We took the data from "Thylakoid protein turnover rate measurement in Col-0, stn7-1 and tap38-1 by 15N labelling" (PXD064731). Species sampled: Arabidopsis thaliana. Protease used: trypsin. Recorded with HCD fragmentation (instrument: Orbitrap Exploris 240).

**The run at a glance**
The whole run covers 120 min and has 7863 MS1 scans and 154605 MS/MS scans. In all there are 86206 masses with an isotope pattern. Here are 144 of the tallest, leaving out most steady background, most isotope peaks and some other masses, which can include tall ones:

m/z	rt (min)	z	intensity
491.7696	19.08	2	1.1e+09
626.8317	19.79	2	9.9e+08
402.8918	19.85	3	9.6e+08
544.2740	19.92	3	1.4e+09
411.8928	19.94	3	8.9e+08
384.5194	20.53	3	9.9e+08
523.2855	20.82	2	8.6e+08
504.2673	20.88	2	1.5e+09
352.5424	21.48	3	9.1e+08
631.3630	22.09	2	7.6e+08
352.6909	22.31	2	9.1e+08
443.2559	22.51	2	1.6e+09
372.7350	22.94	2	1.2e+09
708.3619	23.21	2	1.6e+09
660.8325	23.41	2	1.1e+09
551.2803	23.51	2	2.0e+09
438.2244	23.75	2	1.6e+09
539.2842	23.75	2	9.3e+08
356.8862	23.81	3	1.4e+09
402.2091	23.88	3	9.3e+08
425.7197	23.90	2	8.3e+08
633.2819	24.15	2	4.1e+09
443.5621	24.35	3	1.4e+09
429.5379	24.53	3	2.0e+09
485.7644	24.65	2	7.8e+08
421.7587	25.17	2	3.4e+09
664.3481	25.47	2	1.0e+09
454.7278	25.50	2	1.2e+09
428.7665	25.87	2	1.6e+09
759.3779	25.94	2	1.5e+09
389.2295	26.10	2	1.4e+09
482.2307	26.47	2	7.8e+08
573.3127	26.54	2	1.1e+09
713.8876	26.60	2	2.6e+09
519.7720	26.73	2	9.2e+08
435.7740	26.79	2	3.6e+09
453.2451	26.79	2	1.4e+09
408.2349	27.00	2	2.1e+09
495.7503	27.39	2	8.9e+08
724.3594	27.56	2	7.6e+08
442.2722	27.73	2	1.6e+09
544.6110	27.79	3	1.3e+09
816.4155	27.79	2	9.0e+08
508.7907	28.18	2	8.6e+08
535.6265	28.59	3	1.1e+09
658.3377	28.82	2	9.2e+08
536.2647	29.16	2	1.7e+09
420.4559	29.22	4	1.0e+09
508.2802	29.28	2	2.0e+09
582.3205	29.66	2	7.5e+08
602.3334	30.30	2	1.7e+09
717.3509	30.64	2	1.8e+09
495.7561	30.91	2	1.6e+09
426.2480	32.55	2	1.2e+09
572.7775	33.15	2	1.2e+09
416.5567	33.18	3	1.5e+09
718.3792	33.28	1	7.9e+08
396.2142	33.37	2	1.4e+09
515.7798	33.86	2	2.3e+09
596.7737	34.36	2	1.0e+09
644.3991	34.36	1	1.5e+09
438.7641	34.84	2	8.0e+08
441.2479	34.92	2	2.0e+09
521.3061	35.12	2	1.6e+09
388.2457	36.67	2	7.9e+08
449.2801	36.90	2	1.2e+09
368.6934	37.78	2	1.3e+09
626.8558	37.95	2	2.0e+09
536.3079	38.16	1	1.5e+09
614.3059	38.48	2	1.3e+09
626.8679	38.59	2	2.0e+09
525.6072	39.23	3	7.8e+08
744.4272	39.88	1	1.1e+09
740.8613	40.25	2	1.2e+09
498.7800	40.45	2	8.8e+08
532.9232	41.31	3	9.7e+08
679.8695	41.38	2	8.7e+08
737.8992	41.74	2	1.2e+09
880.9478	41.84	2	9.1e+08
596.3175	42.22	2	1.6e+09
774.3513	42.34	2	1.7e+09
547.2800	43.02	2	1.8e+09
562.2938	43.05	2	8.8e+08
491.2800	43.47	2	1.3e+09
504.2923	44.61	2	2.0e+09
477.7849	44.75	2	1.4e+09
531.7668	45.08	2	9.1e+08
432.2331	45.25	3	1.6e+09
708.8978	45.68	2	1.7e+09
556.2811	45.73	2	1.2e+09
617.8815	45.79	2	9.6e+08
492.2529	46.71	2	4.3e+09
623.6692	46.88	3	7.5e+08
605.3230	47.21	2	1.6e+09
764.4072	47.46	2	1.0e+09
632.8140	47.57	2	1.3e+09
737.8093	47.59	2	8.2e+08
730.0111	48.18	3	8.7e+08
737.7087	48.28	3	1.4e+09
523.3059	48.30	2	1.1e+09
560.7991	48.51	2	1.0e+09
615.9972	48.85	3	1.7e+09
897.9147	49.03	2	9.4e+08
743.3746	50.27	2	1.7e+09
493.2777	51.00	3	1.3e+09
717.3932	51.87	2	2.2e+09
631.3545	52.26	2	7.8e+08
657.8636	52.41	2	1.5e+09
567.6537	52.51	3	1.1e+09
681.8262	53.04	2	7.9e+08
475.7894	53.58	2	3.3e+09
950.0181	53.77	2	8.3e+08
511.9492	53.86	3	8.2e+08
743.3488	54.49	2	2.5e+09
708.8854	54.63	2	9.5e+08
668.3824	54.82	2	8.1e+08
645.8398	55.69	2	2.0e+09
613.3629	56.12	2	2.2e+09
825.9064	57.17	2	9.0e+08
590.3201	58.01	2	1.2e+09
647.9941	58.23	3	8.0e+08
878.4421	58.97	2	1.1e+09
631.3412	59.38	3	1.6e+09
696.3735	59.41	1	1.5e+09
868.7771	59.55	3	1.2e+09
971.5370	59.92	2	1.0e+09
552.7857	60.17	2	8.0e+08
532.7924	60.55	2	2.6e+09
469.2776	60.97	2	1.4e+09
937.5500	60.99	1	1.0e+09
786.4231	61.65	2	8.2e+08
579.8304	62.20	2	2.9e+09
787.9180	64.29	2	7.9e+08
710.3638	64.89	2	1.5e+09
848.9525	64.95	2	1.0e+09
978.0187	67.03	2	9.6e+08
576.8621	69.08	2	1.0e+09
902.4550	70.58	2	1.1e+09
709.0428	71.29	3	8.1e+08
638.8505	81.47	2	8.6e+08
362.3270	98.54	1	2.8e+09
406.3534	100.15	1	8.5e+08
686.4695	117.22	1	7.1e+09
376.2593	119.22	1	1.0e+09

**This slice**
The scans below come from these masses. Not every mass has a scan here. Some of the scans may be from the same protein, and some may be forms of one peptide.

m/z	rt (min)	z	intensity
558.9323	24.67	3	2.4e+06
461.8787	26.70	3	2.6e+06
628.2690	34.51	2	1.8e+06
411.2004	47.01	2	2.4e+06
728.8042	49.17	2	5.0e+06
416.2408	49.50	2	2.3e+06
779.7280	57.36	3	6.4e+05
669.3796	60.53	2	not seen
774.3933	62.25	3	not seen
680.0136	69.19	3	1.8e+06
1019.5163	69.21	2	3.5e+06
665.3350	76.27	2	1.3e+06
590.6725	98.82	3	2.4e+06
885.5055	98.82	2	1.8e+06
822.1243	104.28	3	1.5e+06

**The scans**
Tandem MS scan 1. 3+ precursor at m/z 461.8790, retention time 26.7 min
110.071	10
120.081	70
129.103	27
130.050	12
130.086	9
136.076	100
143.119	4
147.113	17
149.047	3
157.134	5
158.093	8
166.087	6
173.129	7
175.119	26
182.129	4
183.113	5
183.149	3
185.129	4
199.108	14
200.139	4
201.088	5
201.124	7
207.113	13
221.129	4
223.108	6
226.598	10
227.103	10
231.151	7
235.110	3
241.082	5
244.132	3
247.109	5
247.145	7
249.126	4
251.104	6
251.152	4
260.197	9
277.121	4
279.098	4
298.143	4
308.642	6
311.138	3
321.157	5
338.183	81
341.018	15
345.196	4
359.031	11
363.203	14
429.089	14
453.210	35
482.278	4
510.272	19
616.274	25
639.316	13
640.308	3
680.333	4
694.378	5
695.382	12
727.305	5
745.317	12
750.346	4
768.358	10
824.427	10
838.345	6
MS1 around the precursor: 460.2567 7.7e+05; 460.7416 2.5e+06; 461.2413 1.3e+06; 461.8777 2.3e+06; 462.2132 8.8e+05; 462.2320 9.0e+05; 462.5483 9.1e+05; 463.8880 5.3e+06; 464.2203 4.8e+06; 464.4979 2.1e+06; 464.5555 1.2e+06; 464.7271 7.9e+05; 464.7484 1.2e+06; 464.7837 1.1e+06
Fragment annotation:
Imm-F	120.08
Imm-Y	136.08
y1-NH3	158.09
y1	175.12
b2-H2O	182.13
b2-NH3	183.11
b2	200.14
int AY-CO	207.11
int AY	235.11
int FE-CO	249.13
int YD-CO	251.10
int FE	277.12
int YD	279.10
y4^2	308.64
int YF	311.14
y2-NH3	321.16
y2	338.18
b3-H2O	345.20
b3	363.20
y3	453.21
a4	482.28
b4	510.27
y4	616.27
b5	639.32
y5-H2O	727.31
y5	745.32
b6-H2O	750.35
b6	768.36
Suggested sequence: KAYFEEYDYR (prob. 99%)
Protein: Translocase of chloroplast 159, chloroplastic (TOC159, O81283)

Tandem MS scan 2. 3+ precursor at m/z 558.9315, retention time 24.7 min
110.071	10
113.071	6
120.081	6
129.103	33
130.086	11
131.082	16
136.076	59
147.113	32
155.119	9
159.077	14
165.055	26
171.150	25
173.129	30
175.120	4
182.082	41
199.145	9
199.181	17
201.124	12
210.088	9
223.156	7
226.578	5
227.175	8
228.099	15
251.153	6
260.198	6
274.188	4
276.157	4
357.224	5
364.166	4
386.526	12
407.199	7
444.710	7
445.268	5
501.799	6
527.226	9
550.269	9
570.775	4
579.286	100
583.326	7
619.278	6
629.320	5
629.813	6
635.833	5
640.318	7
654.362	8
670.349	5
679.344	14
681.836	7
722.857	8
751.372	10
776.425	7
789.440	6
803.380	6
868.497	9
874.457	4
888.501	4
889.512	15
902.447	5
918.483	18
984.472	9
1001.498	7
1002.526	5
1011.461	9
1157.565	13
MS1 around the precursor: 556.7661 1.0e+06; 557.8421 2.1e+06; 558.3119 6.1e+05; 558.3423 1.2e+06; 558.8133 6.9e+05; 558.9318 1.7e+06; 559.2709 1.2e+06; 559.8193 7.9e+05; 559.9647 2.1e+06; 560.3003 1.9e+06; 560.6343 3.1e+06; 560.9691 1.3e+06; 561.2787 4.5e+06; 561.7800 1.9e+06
Fragment annotation:
Imm-Y	136.08
a2	173.13
y1	182.08
b2	201.12
b3	357.22
b5	583.33
b11-H2O^2	629.32
b11-NH3^2	629.81
b6	654.36
b12^2	681.84
b9	984.47
Suggested sequence: SIRPEATNDKYSMY (prob. 99%)
Protein: Translocase of chloroplast 159, chloroplastic (TOC159, O81283)

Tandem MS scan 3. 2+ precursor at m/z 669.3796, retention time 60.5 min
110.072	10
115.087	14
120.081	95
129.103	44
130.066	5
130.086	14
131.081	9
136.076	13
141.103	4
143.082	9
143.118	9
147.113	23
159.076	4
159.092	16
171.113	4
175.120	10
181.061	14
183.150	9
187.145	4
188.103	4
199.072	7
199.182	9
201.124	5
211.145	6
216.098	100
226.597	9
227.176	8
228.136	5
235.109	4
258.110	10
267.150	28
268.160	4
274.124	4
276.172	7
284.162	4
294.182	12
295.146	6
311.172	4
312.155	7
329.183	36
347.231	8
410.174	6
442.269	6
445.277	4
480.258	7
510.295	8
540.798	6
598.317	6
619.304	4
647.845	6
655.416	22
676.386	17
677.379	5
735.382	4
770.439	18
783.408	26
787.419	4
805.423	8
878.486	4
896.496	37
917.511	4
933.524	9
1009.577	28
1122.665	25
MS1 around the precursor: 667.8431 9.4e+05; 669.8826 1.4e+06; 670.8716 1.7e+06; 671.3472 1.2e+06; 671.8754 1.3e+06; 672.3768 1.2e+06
Fragment annotation:
y1-H2O	129.10
y1-NH3	130.09
Imm-Y	136.08
y1	147.11
a2	188.10
b2-NH3	199.07
int LL-CO	199.18
int SL	201.12
b2	216.10
int LL	227.18
int LC[Carbamidomethyl]	274.12
b3-H2O	311.17
b3-NH3	312.16
b3	329.18
y3	347.23
b4	442.27
y4	510.30
y6	783.41
y7-H2O	878.49
y7	896.50
y8	1009.58
y9	1122.67
Suggested sequence: SQLLLLC[Carbamidomethyl]YSLK (prob. 99%)
Protein: Translocase of chloroplast 159, chloroplastic (TOC159, O81283)

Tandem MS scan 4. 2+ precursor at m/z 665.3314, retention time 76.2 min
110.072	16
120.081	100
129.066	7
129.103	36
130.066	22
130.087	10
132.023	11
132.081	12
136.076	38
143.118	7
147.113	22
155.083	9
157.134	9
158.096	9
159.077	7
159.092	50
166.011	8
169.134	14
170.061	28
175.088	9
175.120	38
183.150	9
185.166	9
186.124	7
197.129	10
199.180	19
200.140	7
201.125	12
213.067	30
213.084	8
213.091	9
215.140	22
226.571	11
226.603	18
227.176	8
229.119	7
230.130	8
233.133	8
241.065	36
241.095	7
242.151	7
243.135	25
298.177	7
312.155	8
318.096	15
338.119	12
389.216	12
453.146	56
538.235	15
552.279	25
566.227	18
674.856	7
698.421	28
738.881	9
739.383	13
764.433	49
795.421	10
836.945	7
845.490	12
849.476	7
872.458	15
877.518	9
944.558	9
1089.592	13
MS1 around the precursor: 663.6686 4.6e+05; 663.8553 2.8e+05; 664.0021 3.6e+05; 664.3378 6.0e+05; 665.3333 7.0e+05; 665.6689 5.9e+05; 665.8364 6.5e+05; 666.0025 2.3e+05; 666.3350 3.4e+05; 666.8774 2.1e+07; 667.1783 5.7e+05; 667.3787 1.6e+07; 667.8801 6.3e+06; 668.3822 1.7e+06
Fragment annotation:
Imm-Y	136.08
y1	175.12
a2	213.07
b2	241.07
b3	338.12
y3	389.22
b4	453.15
a5	538.24
y4	552.28
b5	566.23
y6	764.43
y7	877.52
y9	1089.59
Suggested sequence: C[Pyro-carbamidomethyl]PPDIVLYVDR (prob. 75%)
Protein: Translocase of chloroplast 159, chloroplastic (TOC159, O81283), if the peptide is right

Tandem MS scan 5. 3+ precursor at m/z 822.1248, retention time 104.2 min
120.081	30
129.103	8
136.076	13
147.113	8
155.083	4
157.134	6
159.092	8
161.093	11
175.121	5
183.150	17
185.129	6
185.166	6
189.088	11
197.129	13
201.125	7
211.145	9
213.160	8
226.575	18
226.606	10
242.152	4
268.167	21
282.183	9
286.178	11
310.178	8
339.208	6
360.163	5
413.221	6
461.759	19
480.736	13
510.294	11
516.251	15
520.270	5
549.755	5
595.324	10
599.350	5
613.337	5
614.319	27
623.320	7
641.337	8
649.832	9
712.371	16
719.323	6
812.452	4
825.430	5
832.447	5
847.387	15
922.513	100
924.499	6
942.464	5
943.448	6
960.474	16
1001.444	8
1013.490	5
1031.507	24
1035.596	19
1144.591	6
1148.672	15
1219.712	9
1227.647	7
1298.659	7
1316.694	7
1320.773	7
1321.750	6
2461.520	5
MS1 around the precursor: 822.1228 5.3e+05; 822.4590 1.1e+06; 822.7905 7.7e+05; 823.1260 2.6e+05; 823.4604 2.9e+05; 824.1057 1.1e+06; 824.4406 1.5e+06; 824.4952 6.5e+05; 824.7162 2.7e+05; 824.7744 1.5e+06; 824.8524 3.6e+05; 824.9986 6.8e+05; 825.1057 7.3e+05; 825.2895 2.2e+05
Fragment annotation:
y1-H2O	129.10
Imm-Y	136.08
y1	147.11
int IA-CO	157.13
a2	161.09
int LP-CO	183.15
int IA	185.13
b2	189.09
int SI	201.13
int LP	211.15
int QL	242.15
int ALT-H2O	268.17
int PIA	282.18
int ALT	286.18
y2	310.18
int PIAM	413.22
y8^2	461.76
y4	510.29
int PIAMSI	613.34
y5-H2O	623.32
y5	641.34
y6	712.37
b7	719.32
b8	847.39
y8	922.51
b9-H2O	942.46
b9-NH3	943.45
b9	960.47
b10-H2O	1013.49
b10	1031.51
y9	1035.60
b11	1144.59
y10	1148.67
y11	1219.71
b13-H2O	1298.66
y12	1320.77
Suggested sequence: TSSSDQLQIALTAILPIAMSIYK (prob. 99%)
Protein: Translocase of chloroplast 159, chloroplastic (TOC159, O81283)

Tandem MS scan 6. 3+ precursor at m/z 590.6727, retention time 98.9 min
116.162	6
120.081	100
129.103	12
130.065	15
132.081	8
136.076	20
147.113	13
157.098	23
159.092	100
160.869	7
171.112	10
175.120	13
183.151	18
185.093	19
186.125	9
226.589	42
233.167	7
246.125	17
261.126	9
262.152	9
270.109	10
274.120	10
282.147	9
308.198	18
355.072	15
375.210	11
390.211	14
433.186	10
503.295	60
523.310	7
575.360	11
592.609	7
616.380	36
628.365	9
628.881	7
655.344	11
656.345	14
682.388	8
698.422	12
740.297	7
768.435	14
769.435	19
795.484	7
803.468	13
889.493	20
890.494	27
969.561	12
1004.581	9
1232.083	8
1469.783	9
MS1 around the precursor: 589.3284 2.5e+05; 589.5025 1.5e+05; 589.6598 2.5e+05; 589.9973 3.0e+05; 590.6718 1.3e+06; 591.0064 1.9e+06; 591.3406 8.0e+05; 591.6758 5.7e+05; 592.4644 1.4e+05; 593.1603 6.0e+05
Fragment annotation:
Imm-Y	136.08
a2	157.10
Imm-W	159.09
y1	175.12
b2	185.09
y2	262.15
b3	282.15
int PPL	308.20
y3	390.21
y4	503.30
y5	616.38
b6	655.34
b7	768.44
y7	889.49
Suggested sequence: SPPLPYLLSWLLQSR (prob. 99%)
Protein: Translocase of chloroplast 159, chloroplastic (TOC159, O81283)

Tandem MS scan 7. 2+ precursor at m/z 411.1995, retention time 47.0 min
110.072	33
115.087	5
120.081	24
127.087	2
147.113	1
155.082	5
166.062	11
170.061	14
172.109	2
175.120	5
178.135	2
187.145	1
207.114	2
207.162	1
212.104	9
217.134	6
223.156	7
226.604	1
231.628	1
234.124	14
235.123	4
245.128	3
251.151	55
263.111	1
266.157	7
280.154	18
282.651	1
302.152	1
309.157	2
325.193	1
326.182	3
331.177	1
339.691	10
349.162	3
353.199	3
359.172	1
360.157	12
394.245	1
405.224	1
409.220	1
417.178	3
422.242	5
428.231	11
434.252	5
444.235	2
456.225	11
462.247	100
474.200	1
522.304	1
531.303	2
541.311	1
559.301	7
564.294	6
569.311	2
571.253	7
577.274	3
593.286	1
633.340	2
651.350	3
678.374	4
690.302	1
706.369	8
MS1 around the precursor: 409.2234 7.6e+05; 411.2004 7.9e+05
Fragment annotation: no ion series assigned
Suggested sequence: unidentified

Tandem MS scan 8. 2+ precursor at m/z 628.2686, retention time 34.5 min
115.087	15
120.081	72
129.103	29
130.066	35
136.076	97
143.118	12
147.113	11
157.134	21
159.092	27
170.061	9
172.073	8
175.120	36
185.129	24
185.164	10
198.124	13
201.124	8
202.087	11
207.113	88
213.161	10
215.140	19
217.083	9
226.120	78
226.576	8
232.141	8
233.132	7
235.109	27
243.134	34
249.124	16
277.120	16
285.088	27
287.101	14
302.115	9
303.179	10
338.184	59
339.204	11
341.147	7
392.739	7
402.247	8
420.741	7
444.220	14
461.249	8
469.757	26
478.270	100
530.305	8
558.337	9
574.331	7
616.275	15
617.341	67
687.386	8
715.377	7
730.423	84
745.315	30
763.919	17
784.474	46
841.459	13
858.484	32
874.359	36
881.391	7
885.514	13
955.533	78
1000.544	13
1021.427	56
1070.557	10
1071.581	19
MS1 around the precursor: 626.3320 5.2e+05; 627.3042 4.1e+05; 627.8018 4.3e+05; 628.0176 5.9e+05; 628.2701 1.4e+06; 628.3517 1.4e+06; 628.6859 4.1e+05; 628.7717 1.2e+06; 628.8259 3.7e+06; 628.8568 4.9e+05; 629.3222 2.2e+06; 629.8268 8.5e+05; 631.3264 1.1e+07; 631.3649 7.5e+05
Against scan 1, this peptide measures about 128.09 Da lighter. The peaks in common include scan 1's y1, y2, y4 and y5. Moved by the same mass: that scan's b3 to 235.11 (b2 here).
Fragment annotation:
Imm-F	120.08
Imm-Y	136.08
y1	175.12
a2	207.11
b2	235.11
y2	338.18
y4	616.28
y5	745.32
y6	874.36
y7	1021.43
Suggested sequence: AYFEEYDYR (prob. 99%)
Protein: Translocase of chloroplast 159, chloroplastic (TOC159, O81283)
Probable second peptide in the scan: WDPQISQVAGR [z=2] - y2 232.14, b2 302.12, y3 303.18, y4 402.25, y5 530.31, y6 617.34, y7 730.42, y8 858.48, y9 955.53, y10 1070.56

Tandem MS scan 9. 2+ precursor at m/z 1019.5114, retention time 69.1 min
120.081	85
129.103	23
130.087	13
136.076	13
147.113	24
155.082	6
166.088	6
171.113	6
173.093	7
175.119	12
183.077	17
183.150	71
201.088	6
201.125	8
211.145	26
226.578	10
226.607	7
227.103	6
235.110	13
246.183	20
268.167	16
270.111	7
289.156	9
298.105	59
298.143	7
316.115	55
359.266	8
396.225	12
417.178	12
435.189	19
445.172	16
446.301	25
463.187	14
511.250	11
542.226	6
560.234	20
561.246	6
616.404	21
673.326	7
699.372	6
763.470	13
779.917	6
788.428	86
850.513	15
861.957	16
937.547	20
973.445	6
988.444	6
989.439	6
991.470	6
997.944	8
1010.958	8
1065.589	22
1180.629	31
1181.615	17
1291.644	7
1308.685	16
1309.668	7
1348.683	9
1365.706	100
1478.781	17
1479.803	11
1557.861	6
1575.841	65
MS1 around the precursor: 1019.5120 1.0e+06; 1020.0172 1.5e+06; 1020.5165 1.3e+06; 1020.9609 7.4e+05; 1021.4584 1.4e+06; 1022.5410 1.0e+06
Fragment annotation:
Imm-F	120.08
y1-H2O	129.10
y1-NH3	130.09
y1	147.11
int IG	171.11
a2	173.09
b2-H2O	183.08
int PI-CO	183.15
b2	201.09
int LS	201.13
int PI	211.15
int SF	235.11
y2	246.18
int PIG	268.17
b3-H2O	298.11
b3	316.12
y3	359.27
int PIGQ	396.23
a4	435.19
b4-H2O	445.17
y4	446.30
b4	463.19
int PIGQD	511.25
b5-H2O	542.23
b5	560.23
y6	616.40
b6	673.33
y7	763.47
y15-NH3^2	779.92
y15^2	788.43
y8	850.51
y16^2	861.96
y9	937.55
b9	973.45
y10	1065.59
y11	1180.63
y12-NH3	1291.64
y12	1308.69
y13-NH3	1348.68
y13	1365.71
y14	1478.78
y15	1575.84
Suggested sequence: EADFPIGQDQSSFGLSLVK (prob. 99%)
Protein: Translocase of chloroplast 159, chloroplastic (TOC159, O81283)

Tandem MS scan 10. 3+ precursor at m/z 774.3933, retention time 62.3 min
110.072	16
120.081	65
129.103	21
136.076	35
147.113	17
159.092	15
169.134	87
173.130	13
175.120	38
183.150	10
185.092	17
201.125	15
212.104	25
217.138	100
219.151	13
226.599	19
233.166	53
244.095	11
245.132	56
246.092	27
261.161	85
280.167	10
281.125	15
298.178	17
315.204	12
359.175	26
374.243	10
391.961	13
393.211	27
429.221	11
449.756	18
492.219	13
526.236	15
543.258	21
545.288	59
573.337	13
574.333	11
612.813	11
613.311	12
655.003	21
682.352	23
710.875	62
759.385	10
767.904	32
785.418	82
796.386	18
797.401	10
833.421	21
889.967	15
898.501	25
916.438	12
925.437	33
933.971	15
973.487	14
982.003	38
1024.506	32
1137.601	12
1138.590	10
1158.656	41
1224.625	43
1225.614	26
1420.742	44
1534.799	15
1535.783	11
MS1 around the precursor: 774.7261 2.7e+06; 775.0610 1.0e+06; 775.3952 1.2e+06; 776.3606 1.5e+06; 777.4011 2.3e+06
Fragment annotation:
Imm-H	110.07
int SL-CO	173.13
y1	175.12
int PS	185.09
int SL	201.13
int NP	212.10
a2	217.14
int EN	244.10
b2	245.13
int MN	246.09
int PSL-H2O	280.17
int PSL	298.18
b3	359.18
int PSLM	429.22
b5-NH3	526.24
b5	543.26
y4	545.29
y10^2	612.81
y10^2 iso1	613.31
y17^3	655.00
y5	682.35
y12^2	710.88
y13-NH3^2	759.39
y13^2	767.90
y6	796.39
y14^2	833.42
y15^2	889.97
y7	925.44
y17-NH3^2	973.49
y17^2	982.00
y8	1024.51
y9	1137.60
y10	1224.63
y12	1420.74
y13	1534.80
Suggested sequence: LMNPSLMNPVSLVENHPLC[Carbamidomethyl]R (prob. 99%)
Protein: Translocase of chloroplast 159, chloroplastic (TOC159, O81283)

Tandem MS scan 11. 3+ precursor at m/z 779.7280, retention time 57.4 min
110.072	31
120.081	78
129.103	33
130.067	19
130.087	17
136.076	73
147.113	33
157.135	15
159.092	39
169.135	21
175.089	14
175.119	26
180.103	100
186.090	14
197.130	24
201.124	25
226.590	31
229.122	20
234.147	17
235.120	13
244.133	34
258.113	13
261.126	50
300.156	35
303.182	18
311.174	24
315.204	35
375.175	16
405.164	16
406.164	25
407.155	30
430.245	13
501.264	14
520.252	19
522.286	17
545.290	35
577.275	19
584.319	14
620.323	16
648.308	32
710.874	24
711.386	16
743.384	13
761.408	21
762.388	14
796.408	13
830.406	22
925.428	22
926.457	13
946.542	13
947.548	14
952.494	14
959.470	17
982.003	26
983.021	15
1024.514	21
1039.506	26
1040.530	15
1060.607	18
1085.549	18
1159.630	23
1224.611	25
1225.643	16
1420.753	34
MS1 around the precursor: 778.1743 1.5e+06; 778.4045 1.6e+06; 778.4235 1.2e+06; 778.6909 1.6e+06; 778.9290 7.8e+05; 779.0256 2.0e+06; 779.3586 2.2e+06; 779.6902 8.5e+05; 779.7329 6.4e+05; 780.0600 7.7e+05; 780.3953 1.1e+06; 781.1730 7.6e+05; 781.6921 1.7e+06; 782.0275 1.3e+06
Relative to scan 10, this peptide measures about 16.00 Da heavier. Recurring here: scan 10's y1, y4, y7, y8, y10, y12, y12^2 and y17^2. Shifted by that mass: scan 10's b3 to 375.18.
Fragment annotation:
Imm-H	110.07
y1	175.12
b2-CH4SO	197.13
b2	261.13
b3-CH4SO	311.17
b3	375.18
y4	545.29
y12^2	710.87
y7	925.43
y17^2	982.00
y8	1024.51
y10	1224.61
y12	1420.75
Suggested sequence: LM[Oxidation]NPSLMNPVSLVENHPLC[Carbamidomethyl]R (prob. 90%)
Protein: Translocase of chloroplast 159, chloroplastic (TOC159, O81283)

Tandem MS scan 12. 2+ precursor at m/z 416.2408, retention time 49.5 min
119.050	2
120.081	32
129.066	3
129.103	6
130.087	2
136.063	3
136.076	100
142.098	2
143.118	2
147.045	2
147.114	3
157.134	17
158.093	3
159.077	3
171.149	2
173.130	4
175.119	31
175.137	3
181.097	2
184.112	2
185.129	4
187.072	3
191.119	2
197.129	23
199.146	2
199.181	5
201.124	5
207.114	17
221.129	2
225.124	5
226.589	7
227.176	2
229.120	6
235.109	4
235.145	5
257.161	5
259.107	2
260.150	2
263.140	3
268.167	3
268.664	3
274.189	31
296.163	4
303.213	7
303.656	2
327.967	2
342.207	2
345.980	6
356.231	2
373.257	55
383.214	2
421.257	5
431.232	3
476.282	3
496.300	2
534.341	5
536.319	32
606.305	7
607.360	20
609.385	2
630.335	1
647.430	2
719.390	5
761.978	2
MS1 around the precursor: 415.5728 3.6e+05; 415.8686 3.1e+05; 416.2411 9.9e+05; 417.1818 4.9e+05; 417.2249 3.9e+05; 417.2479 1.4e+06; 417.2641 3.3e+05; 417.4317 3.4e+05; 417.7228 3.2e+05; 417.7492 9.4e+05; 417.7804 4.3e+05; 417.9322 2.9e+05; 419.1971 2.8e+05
Fragment annotation:
Imm-Y	136.08
int LA-CO	157.13
y1-NH3	158.09
int VV-CO	171.15
y1	175.12
int LA	185.13
a2	197.13
int VV	199.15
b2-H2O	207.11
b2	225.12
int AY	235.11
int YV-CO	235.15
y2-NH3	257.16
y4-NH3^2	260.15
int YV	263.14
a3	268.17
y4^2	268.66
y2	274.19
b3	296.16
y3-NH3	356.23
y3	373.26
y4	536.32
y5	607.36
Suggested sequence: [Gln->pyro-Glu]-QLAYVVR (prob. 98%)
Protein: Translocase of chloroplast 159, chloroplastic (TOC159, O81283)

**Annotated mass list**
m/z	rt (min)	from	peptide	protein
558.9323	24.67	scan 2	SIRPEATNDKYSMY	TOC159
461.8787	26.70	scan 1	KAYFEEYDYR	TOC159
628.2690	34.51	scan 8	AYFEEYDYR	TOC159
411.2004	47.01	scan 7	unassigned	-
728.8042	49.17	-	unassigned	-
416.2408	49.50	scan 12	[Gln->pyro-Glu]-QLAYVVR	TOC159
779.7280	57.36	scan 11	LM[Oxidation]NPSLMNPVSLVENHPLC[Carbamidomethyl]R	TOC159
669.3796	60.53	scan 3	SQLLLLC[Carbamidomethyl]YSLK	TOC159
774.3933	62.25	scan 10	LMNPSLMNPVSLVENHPLC[Carbamidomethyl]R	TOC159
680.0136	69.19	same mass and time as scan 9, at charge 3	EADFPIGQDQSSFGLSLVK	TOC159
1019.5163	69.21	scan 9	EADFPIGQDQSSFGLSLVK	TOC159
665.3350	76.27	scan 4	C[Pyro-carbamidomethyl]PPDIVLYVDR (uncertain)	TOC159, if the peptide is right
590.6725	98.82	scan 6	SPPLPYLLSWLLQSR	TOC159
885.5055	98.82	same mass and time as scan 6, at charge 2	SPPLPYLLSWLLQSR	TOC159
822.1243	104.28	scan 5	TSSSDQLQIALTAILPIAMSIYK	TOC159

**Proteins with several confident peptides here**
- Scans 1, 2, 3, 5, 6, 8, 9, 10, 11 and 12: 9 peptides of Translocase of chloroplast 159, chloroplastic (TOC159, O81283). These scans cover residues 1022-1041, 1058-1068, 1095-1109, 1168-1177, 1333-1339, 1408-1426 and 1467-1503 of its 1503 residues. Scan 4 may belong here too.